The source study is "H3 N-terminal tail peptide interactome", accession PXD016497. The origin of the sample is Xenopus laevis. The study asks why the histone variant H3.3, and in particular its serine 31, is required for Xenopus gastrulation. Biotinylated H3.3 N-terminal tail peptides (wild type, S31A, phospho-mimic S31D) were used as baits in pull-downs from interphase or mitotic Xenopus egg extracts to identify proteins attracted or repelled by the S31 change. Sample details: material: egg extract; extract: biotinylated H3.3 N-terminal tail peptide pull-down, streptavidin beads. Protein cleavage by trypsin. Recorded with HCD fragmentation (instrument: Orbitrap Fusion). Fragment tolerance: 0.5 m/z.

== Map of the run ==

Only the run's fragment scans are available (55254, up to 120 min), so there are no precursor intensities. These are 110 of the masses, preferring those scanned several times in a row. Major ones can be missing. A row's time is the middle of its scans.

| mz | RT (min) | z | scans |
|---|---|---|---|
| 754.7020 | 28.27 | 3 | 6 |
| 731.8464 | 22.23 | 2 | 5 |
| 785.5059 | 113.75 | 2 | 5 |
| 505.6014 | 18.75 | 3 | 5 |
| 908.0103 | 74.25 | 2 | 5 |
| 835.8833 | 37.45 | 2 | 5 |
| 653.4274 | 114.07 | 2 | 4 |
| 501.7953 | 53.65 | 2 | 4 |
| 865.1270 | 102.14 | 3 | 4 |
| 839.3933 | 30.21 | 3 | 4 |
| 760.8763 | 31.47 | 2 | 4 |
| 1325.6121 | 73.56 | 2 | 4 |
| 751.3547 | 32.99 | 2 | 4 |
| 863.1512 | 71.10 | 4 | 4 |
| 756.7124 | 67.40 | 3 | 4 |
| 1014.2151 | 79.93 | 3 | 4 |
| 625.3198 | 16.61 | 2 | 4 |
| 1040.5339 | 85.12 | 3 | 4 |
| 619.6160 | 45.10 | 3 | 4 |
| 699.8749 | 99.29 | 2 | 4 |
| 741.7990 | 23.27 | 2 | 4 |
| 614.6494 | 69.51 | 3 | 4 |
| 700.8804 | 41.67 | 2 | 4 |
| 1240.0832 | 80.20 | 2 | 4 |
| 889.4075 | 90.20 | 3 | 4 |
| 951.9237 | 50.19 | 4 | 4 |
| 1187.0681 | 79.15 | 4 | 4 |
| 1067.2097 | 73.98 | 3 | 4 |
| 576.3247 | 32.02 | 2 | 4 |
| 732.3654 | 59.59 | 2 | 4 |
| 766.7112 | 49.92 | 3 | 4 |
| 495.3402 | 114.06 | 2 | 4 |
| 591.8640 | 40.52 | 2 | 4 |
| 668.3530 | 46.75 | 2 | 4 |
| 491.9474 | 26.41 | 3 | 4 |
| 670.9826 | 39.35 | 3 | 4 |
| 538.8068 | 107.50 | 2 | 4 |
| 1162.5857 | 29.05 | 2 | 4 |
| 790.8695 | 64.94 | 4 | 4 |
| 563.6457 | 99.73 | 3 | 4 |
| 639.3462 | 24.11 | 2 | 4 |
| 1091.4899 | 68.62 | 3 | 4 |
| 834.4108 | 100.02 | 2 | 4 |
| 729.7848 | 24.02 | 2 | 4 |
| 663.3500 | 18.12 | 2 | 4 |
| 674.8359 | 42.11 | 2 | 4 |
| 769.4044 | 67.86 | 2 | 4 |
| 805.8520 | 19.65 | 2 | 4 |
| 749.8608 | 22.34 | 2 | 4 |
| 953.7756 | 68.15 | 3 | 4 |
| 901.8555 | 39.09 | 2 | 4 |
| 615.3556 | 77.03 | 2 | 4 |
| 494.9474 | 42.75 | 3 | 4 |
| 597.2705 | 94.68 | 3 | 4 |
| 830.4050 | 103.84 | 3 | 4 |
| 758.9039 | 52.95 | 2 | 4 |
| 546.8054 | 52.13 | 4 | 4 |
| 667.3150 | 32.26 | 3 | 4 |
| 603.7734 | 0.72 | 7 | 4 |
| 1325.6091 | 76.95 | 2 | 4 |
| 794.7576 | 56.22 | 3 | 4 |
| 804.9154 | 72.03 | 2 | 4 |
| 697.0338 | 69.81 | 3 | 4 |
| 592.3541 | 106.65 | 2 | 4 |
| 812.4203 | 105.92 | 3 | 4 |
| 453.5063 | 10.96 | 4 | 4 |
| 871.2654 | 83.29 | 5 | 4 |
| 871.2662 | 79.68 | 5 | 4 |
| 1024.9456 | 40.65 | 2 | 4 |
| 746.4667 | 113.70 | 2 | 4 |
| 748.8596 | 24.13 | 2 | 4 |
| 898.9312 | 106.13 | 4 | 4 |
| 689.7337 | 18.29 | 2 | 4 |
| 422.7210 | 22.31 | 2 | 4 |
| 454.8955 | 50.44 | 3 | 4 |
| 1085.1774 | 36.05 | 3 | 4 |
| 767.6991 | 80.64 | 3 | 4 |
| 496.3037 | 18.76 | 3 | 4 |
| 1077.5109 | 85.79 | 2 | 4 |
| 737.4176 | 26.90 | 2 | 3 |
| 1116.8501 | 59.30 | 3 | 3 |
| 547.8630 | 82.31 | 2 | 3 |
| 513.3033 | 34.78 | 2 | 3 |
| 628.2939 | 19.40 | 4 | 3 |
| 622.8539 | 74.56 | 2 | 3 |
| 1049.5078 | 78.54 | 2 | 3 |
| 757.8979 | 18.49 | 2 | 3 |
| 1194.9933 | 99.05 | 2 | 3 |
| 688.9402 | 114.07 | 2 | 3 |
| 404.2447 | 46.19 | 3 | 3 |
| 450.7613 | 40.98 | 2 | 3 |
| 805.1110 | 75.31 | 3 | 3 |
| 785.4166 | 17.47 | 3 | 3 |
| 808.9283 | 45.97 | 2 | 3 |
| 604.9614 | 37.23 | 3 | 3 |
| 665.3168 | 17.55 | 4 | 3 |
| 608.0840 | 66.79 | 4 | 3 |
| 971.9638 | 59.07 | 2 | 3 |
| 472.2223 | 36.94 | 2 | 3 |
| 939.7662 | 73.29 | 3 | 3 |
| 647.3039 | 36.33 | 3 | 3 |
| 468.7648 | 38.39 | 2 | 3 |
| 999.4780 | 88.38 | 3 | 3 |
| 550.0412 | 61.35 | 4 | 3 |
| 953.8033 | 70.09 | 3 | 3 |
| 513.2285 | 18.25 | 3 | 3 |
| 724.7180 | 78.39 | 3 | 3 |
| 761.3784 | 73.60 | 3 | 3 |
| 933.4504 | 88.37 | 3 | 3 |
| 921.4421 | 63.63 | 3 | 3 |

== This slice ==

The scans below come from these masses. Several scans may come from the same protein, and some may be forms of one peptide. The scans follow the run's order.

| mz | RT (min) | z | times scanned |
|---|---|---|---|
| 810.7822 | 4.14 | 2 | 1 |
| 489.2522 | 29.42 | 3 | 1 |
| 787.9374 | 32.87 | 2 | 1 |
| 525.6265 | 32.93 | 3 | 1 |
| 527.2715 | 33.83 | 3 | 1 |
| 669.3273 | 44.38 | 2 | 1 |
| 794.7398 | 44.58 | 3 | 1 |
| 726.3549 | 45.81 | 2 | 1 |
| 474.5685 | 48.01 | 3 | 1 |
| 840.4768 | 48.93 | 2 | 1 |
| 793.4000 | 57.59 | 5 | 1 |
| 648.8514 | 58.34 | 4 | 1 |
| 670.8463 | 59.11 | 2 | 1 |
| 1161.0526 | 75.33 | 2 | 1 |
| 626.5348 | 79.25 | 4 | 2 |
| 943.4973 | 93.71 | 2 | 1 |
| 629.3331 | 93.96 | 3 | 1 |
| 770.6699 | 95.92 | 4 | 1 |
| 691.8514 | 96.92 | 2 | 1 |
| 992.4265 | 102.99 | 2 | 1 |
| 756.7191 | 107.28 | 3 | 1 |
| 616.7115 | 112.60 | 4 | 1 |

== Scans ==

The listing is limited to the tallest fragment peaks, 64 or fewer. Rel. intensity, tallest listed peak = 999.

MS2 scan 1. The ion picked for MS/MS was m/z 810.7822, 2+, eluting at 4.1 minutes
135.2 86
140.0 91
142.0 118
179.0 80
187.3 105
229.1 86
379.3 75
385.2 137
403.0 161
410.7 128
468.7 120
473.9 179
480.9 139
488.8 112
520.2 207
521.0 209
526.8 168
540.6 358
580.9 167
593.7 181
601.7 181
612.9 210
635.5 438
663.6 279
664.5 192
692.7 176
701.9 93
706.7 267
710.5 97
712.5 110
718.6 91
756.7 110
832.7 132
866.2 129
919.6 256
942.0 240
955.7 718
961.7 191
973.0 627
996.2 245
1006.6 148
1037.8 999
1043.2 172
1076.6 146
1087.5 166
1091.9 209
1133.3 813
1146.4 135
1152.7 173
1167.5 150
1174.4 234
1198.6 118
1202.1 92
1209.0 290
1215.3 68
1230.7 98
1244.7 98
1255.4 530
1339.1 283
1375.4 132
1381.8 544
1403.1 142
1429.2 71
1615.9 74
Fragment matches: no assignments
ID: not identified

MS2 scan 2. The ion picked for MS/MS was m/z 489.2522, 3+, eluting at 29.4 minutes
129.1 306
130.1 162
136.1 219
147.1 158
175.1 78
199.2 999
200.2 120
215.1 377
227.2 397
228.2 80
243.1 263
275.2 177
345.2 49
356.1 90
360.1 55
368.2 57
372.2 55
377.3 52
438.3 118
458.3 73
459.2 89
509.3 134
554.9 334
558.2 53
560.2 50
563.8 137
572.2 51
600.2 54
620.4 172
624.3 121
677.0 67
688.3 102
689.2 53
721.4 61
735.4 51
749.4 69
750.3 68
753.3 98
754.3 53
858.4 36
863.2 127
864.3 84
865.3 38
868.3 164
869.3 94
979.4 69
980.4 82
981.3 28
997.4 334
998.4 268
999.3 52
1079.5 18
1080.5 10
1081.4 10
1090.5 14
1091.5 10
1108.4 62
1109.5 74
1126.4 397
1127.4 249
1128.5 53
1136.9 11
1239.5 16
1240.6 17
Fragment matches: 147.1 y1 +K | 275.2 y2 +K | 438.3 y3 +Y | 509.3 y4 +A | 624.3 y5 +D | 753.3 y6 +E | 377.3 y6^2 | 868.3 y7 +D | 997.4 y8 +E | 1126.4 y9 +E | 563.8 y9^2 | 1239.5 y10 +I | 620.4 y10^2 | 677.0 y11^2 +L | 227.2 b2 +LL | 129.1 y1-H2O | 735.4 y6-H2O | 368.2 y6-H2O^2 | 979.4 y8-H2O | 980.4 y8-NH3 | 1108.4 y9-H2O | 1109.5 y9-NH3 | 554.9 y9-H2O^2 | 199.2 a2 | 136.1 Imm-Y | 754.3 y6 M+1 | 869.3 y7 M+1 | 981.3 y8-NH3 M+1 | 998.4 y8 M+1 | 1127.4 y9 M+1
ID: LLIEEDEDAYKK, secure

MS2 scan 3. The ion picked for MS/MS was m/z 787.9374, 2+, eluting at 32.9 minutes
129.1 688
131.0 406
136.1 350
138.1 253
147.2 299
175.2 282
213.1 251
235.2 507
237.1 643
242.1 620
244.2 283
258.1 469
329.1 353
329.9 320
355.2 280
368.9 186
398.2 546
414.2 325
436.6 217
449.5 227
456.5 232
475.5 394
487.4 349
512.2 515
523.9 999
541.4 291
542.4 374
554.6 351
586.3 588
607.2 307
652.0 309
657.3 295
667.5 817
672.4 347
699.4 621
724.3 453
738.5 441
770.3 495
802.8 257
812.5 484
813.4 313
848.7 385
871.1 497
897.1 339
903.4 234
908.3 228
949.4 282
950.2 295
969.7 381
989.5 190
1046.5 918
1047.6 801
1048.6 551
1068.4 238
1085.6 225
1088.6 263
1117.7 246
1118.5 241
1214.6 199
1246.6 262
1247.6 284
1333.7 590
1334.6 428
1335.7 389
Fragment matches: 175.2 y1 +R | 487.4 y5 | 586.3 y6 +V | 699.4 y7 +I | 812.5 y8 +I | 475.5 y9^2 +H | 1046.5 y10 +P | 523.9 y10^2 | 1117.7 y11 +A | 1333.7 y13 +SE | 667.5 y13^2 | 242.1 b2 +LQ | 989.5 b9 | 1088.6 b10 +V | 672.4 b13^2 +GTP | 512.2 b5-NH3 | 329.1 y3 or b3 | 1246.6 y12 or b12 | 813.4 y8 M+1 | 1334.6 y13 M+1
ID: LQSEAPHIIVGTPGR, secure

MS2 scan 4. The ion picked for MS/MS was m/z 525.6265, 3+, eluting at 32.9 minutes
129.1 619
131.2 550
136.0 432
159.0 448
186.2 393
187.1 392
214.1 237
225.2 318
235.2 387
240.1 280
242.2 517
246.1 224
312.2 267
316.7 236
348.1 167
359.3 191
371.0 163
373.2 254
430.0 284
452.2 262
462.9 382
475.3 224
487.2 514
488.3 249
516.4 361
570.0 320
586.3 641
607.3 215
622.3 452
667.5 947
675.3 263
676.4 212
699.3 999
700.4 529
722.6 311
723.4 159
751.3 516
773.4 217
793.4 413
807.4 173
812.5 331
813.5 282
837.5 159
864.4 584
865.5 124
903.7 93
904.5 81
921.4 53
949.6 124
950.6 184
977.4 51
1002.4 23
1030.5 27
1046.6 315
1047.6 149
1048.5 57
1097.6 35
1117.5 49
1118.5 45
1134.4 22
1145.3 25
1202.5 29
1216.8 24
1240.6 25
Same neutral mass as scan 3, in a different charge state and at about the same time. Shared peaks include scan 3's y5, y6, y7, y8, y9^2, y10, y11 and y13^2.
Fragment matches: 487.2 y5 | 586.3 y6 +V | 699.3 y7 +I | 812.5 y8 +I | 949.6 y9 +H | 475.3 y9^2 | 1046.6 y10 +P | 1117.5 y11 +A | 667.5 y13^2 +SE | 242.2 b2 +LQ | 214.1 a2 or y2-H2O | 312.2 b3-NH3 or y3-NH3 | 373.2 b7-H2O^2 or y11^3 | 700.4 y7 M+1 | 1047.6 y10 M+1
ID: LQSEAPHIIVGTPGR, secure

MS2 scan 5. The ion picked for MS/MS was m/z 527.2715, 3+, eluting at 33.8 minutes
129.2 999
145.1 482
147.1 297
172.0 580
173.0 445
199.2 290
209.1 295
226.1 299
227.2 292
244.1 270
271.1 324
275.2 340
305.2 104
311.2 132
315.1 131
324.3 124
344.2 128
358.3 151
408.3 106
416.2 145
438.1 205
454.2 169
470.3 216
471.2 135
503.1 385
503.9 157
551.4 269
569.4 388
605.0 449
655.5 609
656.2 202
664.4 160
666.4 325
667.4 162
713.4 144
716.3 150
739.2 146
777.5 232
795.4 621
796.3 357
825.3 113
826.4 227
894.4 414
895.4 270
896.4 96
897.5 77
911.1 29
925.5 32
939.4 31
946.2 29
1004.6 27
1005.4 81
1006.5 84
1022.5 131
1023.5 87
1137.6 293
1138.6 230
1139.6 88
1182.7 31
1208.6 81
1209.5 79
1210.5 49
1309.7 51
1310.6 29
Fragment matches: 147.1 y1 +K | 275.2 y2 +K | 438.1 y3 +Y | 551.4 y4 +L | 666.4 y5 +D | 795.4 y6 +E | 894.4 y7 +V | 1022.5 y8 +Q | 1137.6 y9 +D | 569.4 y9^2 | 1208.6 y10 +A | 605.0 y10^2 | 1309.7 y11 +T | 655.5 y11^2 | 470.3 y12^3 +V | 172.0 b2 +NG | 271.1 b3 +V | 129.2 y1-H2O | 777.5 y6-H2O | 1004.6 y8-H2O | 667.4 y5 M+1 | 796.3 y6 M+1 | 895.4 y7 M+1 | 1023.5 y8 M+1 | 1138.6 y9 M+1 | 1310.6 y11 M+1
ID: NGVTADQVEDLYKK, secure

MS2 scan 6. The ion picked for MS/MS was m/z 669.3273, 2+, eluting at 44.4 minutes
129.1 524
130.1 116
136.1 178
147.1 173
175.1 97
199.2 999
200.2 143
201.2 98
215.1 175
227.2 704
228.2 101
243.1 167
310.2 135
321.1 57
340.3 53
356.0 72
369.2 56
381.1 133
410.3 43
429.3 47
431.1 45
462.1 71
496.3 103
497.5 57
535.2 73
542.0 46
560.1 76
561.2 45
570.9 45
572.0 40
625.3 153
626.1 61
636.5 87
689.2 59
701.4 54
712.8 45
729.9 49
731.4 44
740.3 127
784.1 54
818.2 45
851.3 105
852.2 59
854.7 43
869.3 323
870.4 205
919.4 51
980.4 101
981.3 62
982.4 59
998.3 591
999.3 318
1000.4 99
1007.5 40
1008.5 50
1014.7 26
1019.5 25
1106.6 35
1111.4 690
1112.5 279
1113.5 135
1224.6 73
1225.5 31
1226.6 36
Compared with scan 2, this peptide measures about 128.09 Da lighter. Shared peaks include scan 2's b2 and y1. Moved by the same mass: scan 2's y3 to 310.2 (y2 here), y4 to 381.1 (y3 here), y5 to 496.3 (y4 here), y6 to 625.3 (y5 here), y7 to 740.3 (y6 here).
Fragment matches: 147.1 y1 +K | 310.2 y2 +Y | 381.1 y3 +A | 496.3 y4 +D | 625.3 y5 +E | 740.3 y6 +D | 869.3 y7 +E | 998.3 y8 +E | 1111.4 y9 +I | 1224.6 y10 +L | 227.2 b2 +LL | 340.3 b3 +I | 129.1 y1-H2O | 851.3 y7-H2O | 980.4 y8-H2O | 199.2 a2 | 136.1 Imm-Y | 626.1 y5 M+1 | 852.2 y7-H2O M+1 | 870.4 y7 M+1 | 999.3 y8 M+1 | 1112.5 y9 M+1 | 1225.5 y10 M+1
ID: LLIEEDEDAYK, secure

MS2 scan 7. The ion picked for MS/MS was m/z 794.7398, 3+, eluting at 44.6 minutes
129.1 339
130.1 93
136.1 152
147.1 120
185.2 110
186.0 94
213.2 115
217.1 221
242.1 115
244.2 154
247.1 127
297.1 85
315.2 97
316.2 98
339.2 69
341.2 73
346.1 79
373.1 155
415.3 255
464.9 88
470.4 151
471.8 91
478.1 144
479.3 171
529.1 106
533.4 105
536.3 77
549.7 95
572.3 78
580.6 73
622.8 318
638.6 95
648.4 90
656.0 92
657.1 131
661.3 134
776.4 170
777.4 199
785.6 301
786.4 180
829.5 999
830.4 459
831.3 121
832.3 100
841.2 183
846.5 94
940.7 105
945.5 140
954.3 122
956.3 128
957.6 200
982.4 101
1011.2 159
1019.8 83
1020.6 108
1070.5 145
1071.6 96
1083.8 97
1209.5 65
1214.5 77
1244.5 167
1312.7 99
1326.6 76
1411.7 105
Fragment matches: 533.4 y5 | 661.3 y6 +Q | 829.5 y8 +PA | 415.3 y8^2 | 957.6 y9 +Q | 479.3 y9^2 | 1070.5 y10 +L | 536.3 y10^2 | 956.3 y19^2 | 1083.8 y22^2 +VGV | 217.1 b2 +SE | 316.2 b3 +V | 373.1 b4 +G | 1312.7 b14 | 657.1 b14^2 | 777.4 b16^2 +LQ | 1019.8 b21^2 | 954.3 b20^2 or b10-H2O | 830.4 y8 M+1 | 1071.6 y10 M+1
ID: SEVGVGGEKEPSGVLQPAQGMVAR, secure

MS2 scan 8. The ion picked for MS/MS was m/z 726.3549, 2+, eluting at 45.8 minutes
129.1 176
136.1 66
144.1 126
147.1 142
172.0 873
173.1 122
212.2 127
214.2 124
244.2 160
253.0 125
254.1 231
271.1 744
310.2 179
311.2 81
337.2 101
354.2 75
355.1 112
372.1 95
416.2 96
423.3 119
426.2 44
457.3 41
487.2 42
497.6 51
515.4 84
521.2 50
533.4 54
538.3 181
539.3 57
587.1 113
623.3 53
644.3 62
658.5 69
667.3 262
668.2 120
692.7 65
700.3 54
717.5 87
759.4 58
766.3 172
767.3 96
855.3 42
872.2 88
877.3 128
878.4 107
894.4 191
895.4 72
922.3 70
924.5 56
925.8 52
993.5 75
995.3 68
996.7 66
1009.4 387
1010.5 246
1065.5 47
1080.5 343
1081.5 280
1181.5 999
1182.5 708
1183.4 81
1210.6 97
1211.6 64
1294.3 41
Against scan 5, this peptide measures about 128.10 Da lighter. Recurring here: scan 5's b2, b3 and y1. Moved by the same mass: scan 5's y3 to 310.2 (y2 here), y4 to 423.3 (y3 here), y5 to 538.3 (y4 here), y6 to 667.3 (y5 here), y7 to 766.3 (y6 here).
Fragment matches: 147.1 y1 +K | 310.2 y2 +Y | 423.3 y3 +L | 538.3 y4 +D | 667.3 y5 +E | 766.3 y6 +V | 894.4 y7 +Q | 1009.4 y8 +D | 1080.5 y9 +A | 1181.5 y10 +T | 172.0 b2 +NG | 271.1 b3 +V | 372.1 b4 +T | 129.1 y1-H2O | 521.2 y4-NH3 | 253.0 b3-H2O | 254.1 b3-NH3 | 354.2 b4-H2O | 355.1 b4-NH3 | 426.2 b5-NH3 | 144.1 a2 | 717.5 precursor-H2O^2 | 136.1 Imm-Y | 539.3 y4 M+1 | 668.2 y5 M+1 | 895.4 y7 M+1 | 1010.5 y8 M+1 | 1081.5 y9 M+1 | 1182.5 y10 M+1
ID: NGVTADQVEDLYK, secure

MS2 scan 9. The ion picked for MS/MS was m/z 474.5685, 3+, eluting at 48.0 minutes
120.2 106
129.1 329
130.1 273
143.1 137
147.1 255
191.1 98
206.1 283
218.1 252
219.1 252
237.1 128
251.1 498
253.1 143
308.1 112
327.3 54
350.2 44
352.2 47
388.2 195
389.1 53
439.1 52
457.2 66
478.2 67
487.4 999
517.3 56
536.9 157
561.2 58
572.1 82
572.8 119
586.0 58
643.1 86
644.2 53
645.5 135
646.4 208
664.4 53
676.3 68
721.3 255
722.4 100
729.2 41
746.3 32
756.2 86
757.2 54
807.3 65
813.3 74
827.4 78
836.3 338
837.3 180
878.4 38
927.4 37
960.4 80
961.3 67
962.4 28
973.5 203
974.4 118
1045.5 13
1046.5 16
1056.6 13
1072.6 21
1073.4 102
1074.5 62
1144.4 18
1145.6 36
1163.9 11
Fragment matches: 147.1 y1 +K | 218.1 y2 +A | 388.2 y4 +GL | 517.3 y5 +E | 664.4 y6 +F | 721.3 y7 +G | 836.3 y8 +D | 973.5 y9 +H | 487.4 y9^2 | 536.9 y10^2 +V | 572.8 y11^2 +A | 645.5 y12^2 +F | 350.2 b3 +MFA | 129.1 y1-H2O | 478.2 y9-H2O^2 | 1073.4 b10-H2O | 251.1 a2 | 120.2 Imm-F | 389.1 y4 M+1 | 722.4 y7 M+1 | 837.3 y8 M+1 | 974.4 y9 M+1 | 1074.5 b10-H2O M+1
ID: MFAVHDGFEGLAK, secure

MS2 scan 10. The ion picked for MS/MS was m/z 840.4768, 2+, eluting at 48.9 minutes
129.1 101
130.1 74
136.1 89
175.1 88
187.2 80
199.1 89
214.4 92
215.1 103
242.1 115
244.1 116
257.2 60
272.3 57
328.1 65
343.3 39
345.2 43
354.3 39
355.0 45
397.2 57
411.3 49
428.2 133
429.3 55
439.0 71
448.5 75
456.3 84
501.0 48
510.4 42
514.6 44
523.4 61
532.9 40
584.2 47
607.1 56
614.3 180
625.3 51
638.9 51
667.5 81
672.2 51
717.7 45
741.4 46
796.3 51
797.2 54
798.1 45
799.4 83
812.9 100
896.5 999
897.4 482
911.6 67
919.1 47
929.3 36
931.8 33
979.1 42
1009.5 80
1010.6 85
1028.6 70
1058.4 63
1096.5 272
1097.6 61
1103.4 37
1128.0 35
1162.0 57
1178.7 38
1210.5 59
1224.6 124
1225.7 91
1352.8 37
Fragment matches: 175.1 y1 +R | 799.4 y7 | 896.5 y8 +P | 1009.5 y9 +L | 1096.5 y10 +S | 1224.6 y11 +Q | 1352.8 y12 +Q | 215.1 b2 +TL | 328.1 b3 +L | 456.3 b4 +Q | 187.2 a2 | 428.2 a4 | 897.4 y8 M+1 | 1097.6 y10 M+1 | 1225.7 y11 M+1
ID: TLLQQSLPPTAQQVR, secure

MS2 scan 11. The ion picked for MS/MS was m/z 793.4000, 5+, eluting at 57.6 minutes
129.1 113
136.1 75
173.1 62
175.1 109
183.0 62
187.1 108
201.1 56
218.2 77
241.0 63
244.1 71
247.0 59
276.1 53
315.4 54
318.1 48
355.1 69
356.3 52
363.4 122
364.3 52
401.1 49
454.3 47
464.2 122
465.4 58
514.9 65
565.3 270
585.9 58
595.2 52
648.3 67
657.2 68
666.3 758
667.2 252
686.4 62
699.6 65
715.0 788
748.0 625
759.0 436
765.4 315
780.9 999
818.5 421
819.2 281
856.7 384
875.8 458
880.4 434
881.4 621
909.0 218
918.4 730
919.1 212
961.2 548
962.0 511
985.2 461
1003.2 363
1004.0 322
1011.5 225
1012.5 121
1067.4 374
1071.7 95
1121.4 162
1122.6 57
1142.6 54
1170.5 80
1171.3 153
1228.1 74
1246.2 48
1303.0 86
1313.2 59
Fragment matches: 175.1 y1 +R | 276.1 y2 +T | 363.4 y3 +S | 464.2 y4 +T | 565.3 y5 +T | 666.3 y6 +T | 765.4 y7 +V | 880.4 y8 +D | 1011.5 y9 +M | 318.1 b5^2 | 759.0 b14^2 | 1003.2 b18^2 | 1071.7 b19^2 +H | 715.0 b19^3 | 1121.4 b20^2 +V | 748.0 b20^3 | 780.9 b21^3 +V | 818.5 b22^3 +L | 856.7 b24^3 +GG | 875.8 b25^3 +G | 918.4 b26^3 +Q | 961.2 b27^3 +E | 985.2 b28^3 +A | 648.3 y6-H2O | 1170.5 b21^2 or b10-H2O | 136.1 Imm-Y | 667.2 y6 M+1 | 1012.5 y9 M+1
ID: TFRTERPVNSAAVSPIYDHVVLGGGQEAMDVTTTSTR, secure

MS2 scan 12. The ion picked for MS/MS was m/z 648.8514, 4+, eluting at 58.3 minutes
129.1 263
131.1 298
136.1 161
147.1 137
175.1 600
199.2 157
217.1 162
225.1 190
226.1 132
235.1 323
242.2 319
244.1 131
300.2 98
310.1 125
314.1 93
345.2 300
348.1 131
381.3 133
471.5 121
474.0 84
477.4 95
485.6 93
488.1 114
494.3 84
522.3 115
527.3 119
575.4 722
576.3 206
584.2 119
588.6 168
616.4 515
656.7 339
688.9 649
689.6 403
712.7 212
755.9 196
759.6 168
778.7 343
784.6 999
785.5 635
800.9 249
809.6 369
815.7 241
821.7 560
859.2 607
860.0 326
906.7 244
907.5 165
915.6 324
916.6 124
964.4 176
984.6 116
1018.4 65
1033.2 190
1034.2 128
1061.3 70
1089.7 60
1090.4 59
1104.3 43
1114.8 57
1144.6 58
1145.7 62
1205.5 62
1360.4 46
Fragment matches: 175.1 y1 +R | 345.2 y5^2 | 809.6 y14^2 | 859.2 y15^2 +V | 915.6 y16^2 +I | 688.9 y18^3 +PH | 712.7 y19^3 +A | 784.6 y21^3 +SE | 242.2 b2 +LQ | 821.7 b16^2 | 1018.4 b19^2 +FDM | 906.7 y16-H2O^2 | 225.1 b2-NH3 | 1114.8 b11-NH3 | 488.1 y12^3 or b9^2 | 656.7 y17^3 or b13-H2O^2
ID: LQSEAPHIVVGTPGRVFDMLNRR, secure

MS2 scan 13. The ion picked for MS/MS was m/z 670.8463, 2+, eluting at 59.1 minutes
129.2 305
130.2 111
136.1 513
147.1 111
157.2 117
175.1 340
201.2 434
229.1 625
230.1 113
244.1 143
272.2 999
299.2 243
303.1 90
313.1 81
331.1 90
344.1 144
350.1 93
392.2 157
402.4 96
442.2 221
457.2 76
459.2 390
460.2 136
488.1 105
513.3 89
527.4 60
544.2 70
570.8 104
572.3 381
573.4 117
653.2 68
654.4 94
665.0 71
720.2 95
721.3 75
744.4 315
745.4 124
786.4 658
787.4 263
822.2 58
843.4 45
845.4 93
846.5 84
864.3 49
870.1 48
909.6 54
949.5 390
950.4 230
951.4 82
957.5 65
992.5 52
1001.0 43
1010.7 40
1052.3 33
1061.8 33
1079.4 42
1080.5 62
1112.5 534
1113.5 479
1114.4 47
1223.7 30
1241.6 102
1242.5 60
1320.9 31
Fragment matches: 175.1 y1 +R | 303.1 y2 +Q | 402.4 y3 +V | 459.2 y4 +G | 572.3 y5 +L | 786.4 y7 +DV | 949.5 y8 +Y | 1112.5 y9 +Y | 1241.6 y10 +E | 229.1 b2 +VE | 392.2 b3 +Y | 157.2 y1-H2O | 442.2 y4-NH3 | 654.4 y6-NH3 | 653.2 b5-NH3 | 864.3 b7-H2O | 201.2 a2 | 136.1 Imm-Y | 460.2 y4 M+1 | 573.4 y5 M+1 | 787.4 y7 M+1 | 950.4 y8 M+1 | 1242.5 y10 M+1
ID: VEYYDVLGVQR, secure

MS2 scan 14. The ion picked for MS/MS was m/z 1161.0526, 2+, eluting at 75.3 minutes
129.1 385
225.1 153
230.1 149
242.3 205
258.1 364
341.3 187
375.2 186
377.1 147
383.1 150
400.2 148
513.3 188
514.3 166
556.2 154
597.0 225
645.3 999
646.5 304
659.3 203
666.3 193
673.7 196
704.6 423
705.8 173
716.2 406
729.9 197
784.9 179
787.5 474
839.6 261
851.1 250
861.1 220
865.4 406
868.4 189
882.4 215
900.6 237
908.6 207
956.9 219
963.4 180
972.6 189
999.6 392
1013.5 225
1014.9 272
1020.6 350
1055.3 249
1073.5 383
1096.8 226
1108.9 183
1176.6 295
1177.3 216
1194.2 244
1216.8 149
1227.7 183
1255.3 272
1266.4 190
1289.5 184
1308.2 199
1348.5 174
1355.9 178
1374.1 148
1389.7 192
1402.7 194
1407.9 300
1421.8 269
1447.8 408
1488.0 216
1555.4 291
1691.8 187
Fragment matches: 645.3 y6 | 716.2 y7 +A | 787.5 y8 +A | 1176.6 y11 +FEI | 242.3 b2 +IQ | 400.2 b4 +SA | 513.3 b5 +L | 129.1 y1-H2O | 225.1 b2-NH3 | 900.6 b8 or y9 | 1421.8 y13 or b12 | 646.5 y6 M+1
ID: IQSALEEENMFEIAAPNASEK, secure

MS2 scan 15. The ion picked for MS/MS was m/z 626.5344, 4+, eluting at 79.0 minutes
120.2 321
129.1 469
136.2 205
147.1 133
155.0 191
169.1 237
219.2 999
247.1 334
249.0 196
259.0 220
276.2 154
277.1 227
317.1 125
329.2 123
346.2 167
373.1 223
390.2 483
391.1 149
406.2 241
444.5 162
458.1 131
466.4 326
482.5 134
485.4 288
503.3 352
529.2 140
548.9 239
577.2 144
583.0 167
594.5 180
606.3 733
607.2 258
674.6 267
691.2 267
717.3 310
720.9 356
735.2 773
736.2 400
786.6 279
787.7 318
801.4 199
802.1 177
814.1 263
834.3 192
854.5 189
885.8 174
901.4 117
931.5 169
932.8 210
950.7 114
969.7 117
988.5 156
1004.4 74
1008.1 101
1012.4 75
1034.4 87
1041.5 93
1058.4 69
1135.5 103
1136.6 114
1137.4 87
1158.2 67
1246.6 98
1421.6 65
Fragment matches: no assignments
ID: no reliable match

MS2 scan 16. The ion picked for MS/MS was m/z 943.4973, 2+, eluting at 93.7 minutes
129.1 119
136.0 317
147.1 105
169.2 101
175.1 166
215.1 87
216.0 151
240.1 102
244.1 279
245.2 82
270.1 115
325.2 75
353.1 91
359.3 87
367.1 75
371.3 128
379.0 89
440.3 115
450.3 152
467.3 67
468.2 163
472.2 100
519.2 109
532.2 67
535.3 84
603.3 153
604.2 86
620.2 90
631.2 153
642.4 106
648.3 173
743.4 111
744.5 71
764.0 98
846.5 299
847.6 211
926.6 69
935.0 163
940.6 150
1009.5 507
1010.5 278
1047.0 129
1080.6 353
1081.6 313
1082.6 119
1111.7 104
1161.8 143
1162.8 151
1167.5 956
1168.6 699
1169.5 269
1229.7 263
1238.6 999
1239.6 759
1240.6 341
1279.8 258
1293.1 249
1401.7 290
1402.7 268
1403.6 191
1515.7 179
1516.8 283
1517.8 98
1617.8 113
Fragment matches: 175.1 y1 +R | 359.3 y3 +LA | 472.2 y4 +L | 642.4 y6 +GL | 743.4 y7 +T | 846.5 y8 +C | 1009.5 y9 +Y | 1080.6 y10 +A | 1167.5 y11 +S | 1238.6 y12 +A | 1401.7 y13 +Y | 1515.7 y14 +N | 270.1 b3 +VGL | 371.3 b4 +T | 648.3 b6 +NY | 353.1 b4-H2O | 467.3 b5-H2O | 468.2 b5-NH3 | 631.2 b6-NH3 | 129.1 a2 | 620.2 a6 or y12^2 | 136.0 Imm-Y | 847.6 y8 M+1 | 1010.5 y9 M+1 | 1168.6 y11 M+1 | 1239.6 y12 M+1 | 1402.7 y13 M+1
ID: VGLTNYASAYCTGLLLAR, secure

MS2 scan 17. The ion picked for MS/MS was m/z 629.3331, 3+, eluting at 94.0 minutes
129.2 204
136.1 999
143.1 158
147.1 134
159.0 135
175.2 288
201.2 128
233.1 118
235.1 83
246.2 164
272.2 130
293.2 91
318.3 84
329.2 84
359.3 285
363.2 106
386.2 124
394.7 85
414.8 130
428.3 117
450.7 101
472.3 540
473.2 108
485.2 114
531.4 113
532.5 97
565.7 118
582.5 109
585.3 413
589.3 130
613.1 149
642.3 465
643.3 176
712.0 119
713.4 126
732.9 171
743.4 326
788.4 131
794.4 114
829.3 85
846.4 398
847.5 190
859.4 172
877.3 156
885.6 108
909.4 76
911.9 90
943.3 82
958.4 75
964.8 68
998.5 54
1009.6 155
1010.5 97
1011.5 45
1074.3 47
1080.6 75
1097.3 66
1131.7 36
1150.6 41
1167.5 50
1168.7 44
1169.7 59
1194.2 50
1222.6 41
Same neutral mass as scan 16, at another charge and at about the same time. The peaks in common include scan 16's y3, y4, y6, y7, y8, y9, y10 and y11.
Fragment matches: 175.2 y1 +R | 246.2 y2 +A | 359.3 y3 +L | 472.3 y4 +L | 585.3 y5 +L | 293.2 y5^2 | 642.3 y6 +G | 743.4 y7 +T | 846.4 y8 +C | 1009.6 y9 +Y | 1080.6 y10 +A | 1167.5 y11 +S | 485.2 b5 | 877.3 b9 | 1150.6 y11-NH3 | 788.4 b8-H2O | 859.4 b9-H2O | 129.2 a2 | 136.1 Imm-Y | 473.2 y4 M+1 | 643.3 y6 M+1 | 847.5 y8 M+1 | 1010.5 y9 M+1 | 1168.7 y11 M+1
ID: VGLTNYASAYCTGLLLAR, secure

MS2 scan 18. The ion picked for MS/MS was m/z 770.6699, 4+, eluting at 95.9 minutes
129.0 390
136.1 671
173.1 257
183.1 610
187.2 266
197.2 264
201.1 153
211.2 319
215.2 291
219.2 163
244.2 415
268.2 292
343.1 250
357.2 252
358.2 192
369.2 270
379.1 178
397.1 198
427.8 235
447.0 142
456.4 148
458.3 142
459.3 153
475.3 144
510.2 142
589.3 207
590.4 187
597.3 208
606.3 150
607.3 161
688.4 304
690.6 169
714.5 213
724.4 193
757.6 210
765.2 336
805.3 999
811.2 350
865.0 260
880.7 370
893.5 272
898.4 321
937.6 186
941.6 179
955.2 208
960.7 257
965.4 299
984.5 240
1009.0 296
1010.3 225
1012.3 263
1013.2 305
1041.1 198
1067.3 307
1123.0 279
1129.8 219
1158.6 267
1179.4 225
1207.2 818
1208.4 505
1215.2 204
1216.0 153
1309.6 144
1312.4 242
Fragment matches: 369.2 y3 +GHR | 597.3 y5 +LD | 811.2 y7 +TL | 898.4 y8 +S | 880.7 y15^2 | 1009.0 y18^2 +GSI | 1123.0 y20^2 +LD | 1158.6 y21^2 +A | 1207.2 y22^2 +P | 805.3 y22^3 | 1312.4 y24^2 +PL | 215.2 b2 +IT | 357.2 b4 +AA | 456.4 b5 +V | 197.2 b2-H2O | 268.2 b3-H2O | 187.2 a2
ID: ITAAVPLPALDGSIFTKEDLQSTLLDGHR via the M+1 peak, probable

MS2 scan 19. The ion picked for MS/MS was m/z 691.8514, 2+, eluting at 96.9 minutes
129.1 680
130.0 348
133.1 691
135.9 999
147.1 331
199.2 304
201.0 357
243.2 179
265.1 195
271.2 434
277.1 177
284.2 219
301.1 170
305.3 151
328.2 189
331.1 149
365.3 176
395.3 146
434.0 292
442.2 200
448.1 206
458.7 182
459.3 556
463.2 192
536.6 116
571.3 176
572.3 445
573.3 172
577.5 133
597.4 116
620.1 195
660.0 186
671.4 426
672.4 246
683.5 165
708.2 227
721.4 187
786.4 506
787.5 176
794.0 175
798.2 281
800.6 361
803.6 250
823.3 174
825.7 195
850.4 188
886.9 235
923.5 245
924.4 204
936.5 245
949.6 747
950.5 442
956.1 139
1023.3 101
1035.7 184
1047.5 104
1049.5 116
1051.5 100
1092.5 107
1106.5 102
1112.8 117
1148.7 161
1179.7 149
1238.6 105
Compared with scan 13, the neutral mass is about 42.01 Da heavier. Recurring here: that scan's y4, y5, y7, y8 and y9. Moved by the same mass: that scan's b2 to 271.2, b3 to 434.0.
Fragment matches: 459.3 y4 | 572.3 y5 +L | 671.4 y6 +V | 786.4 y7 +D | 949.6 y8 +Y | 1112.8 y9 +Y | 271.2 b2 +[+42.0106]-VE | 434.0 b3 +Y | 597.4 b4 +Y | 442.2 y4-NH3 | 243.2 a2 | 135.9 Imm-Y | 573.3 y5 M+1 | 672.4 y6 M+1 | 787.5 y7 M+1 | 950.5 y8 M+1
ID: [+42.0106]-VEYYDVLGVQR, secure

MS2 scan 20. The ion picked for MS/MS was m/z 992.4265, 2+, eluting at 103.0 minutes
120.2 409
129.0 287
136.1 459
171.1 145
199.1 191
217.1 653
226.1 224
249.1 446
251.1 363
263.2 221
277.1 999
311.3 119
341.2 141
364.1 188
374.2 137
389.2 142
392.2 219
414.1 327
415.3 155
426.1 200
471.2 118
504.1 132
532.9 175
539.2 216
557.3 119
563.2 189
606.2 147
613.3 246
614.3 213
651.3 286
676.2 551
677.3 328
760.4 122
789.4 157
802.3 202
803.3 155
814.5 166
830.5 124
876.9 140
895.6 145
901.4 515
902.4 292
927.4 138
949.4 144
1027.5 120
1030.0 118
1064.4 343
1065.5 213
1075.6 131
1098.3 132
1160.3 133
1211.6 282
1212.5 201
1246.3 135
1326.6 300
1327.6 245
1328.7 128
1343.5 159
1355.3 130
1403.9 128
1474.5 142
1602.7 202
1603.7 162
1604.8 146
Fragment matches: 251.1 b2 +IH | 414.1 b3 +Y | 676.2 b5 +FD | 901.4 b7 +PQ | 1064.4 b8 +Y | 1326.6 b10 +FD | 1602.7 b12 +FE | 217.1 y2-H2O | 364.1 y3-H2O | 1211.6 y9 or b9 | 120.2 Imm-F | 136.1 Imm-Y | 902.4 b7 M+1 | 1065.5 b8 M+1 | 1327.6 b10 M+1 | 1603.7 b12 M+1
ID: IHYFDPQYFDFEFES, secure

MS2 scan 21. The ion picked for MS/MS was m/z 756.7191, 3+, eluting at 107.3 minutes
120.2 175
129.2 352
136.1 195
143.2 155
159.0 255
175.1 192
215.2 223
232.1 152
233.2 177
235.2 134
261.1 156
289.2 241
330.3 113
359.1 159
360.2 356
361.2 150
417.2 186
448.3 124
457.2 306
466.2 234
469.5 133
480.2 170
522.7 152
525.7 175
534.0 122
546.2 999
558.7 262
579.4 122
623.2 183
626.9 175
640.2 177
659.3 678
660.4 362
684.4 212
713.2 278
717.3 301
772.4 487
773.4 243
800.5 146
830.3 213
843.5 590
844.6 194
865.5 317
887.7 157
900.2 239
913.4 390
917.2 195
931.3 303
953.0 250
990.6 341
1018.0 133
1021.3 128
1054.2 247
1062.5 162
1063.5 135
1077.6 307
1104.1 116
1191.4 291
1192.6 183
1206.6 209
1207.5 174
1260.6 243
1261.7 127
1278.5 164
Fragment matches: 175.1 y1 +R | 232.1 y2 +G | 289.2 y3 +G | 360.2 y4 +A | 546.2 y5 +W | 659.3 y6 +L | 330.3 y6^2 | 772.4 y7 +L | 843.5 y8 +A | 1206.6 y11 +ESF | 717.3 b7 | 359.1 b7^2 | 830.3 b8 +L | 931.3 b9 +T | 466.2 b9^2 | 1062.5 b10 +M | 1278.5 b12 +ES | 713.2 b13^2 +F | 913.4 b9-H2O | 522.7 b10-H2O^2 | 1260.6 b12-H2O | 990.6 b18^2 or y9 | 159.0 Imm-W | 660.4 y6 M+1 | 773.4 y7 M+1 | 844.6 y8 M+1 | 1063.5 b10 M+1 | 1207.5 y11 M+1 | 1261.7 b12-H2O M+1
ID: DRLSASSLTMESFALLWAGGR, secure

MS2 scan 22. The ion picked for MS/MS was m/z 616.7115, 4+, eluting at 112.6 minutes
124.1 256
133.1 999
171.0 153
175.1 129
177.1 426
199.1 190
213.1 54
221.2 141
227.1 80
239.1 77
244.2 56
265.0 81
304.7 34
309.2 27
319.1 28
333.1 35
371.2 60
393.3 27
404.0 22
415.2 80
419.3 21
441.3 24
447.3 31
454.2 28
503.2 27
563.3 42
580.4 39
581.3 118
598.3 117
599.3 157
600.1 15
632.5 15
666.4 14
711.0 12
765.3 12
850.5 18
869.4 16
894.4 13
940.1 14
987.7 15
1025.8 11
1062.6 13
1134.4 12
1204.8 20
Fragment matches: no assignments
ID: none found

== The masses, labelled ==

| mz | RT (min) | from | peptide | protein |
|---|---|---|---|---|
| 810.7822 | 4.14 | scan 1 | unassigned | - |
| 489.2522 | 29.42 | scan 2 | LLIEEDEDAYKK | a variant or close relative of rpl5-a |
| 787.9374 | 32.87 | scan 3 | LQSEAPHIIVGTPGR | a variant or close relative of eif4a1.L |
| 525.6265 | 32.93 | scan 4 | LQSEAPHIIVGTPGR | a variant or close relative of eif4a1.L |
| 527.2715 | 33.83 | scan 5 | NGVTADQVEDLYKK | rpl5-a |
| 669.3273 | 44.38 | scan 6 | LLIEEDEDAYK | a variant or close relative of rpl5-a |
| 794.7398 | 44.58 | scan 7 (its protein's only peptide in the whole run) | SEVGVGGEKEPSGVLQPAQGMVAR | znf609.S (rests on one peptide) |
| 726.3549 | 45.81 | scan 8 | NGVTADQVEDLYK | rpl5-a |
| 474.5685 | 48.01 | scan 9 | MFAVHDGFEGLAK | pfkm.S |
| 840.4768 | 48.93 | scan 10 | TLLQQSLPPTAQQVR | gga1.L |
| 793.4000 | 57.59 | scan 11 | TFRTERPVNSAAVSPIYDHVVLGGGQEAMDVTTTSTR | eif3i |
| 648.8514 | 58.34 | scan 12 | LQSEAPHIVVGTPGRVFDMLNRR | eif4a1.L |
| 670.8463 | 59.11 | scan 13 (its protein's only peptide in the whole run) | VEYYDVLGVQR | dnajb6-b (rests on one peptide) |
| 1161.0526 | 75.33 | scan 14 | IQSALEEENMFEIAAPNASEK | nup107.S |
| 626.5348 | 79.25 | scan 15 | unassigned | - |
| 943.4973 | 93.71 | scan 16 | VGLTNYASAYCTGLLLAR | a variant or close relative of rpl5-a |
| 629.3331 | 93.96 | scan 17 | VGLTNYASAYCTGLLLAR | a variant or close relative of rpl5-a |
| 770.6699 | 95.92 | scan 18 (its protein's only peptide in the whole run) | ITAAVPLPALDGSIFTKEDLQSTLLDGHR via the M+1 peak | haus8 (rests on one peptide) |
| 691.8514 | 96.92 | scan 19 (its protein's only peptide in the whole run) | [+42.0106]-VEYYDVLGVQR | dnajb6-b (rests on one peptide) |
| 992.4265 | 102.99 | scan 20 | IHYFDPQYFDFEFES | eif3i |
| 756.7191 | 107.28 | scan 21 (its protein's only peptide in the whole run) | DRLSASSLTMESFALLWAGGR | hnrnpu.L (rests on one peptide) |
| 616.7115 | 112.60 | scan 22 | unassigned | - |

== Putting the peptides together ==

- Scans 2, 5, 6, 8, 16 and 17: 5 peptides of Large ribosomal subunit protein uL18A (rpl5-a, P15125) or of its close relatives.
- Scans 3, 4 and 12: 2 peptides of RNA helicase (eif4a1.L, Q6NU02) or of its close relatives.
- Scans 11 and 20: 2 peptides of Eukaryotic translation initiation factor 3 subunit I (eif3i, Q66J51). These scans cover residues 225-261 and 311-325 of its 325 residues.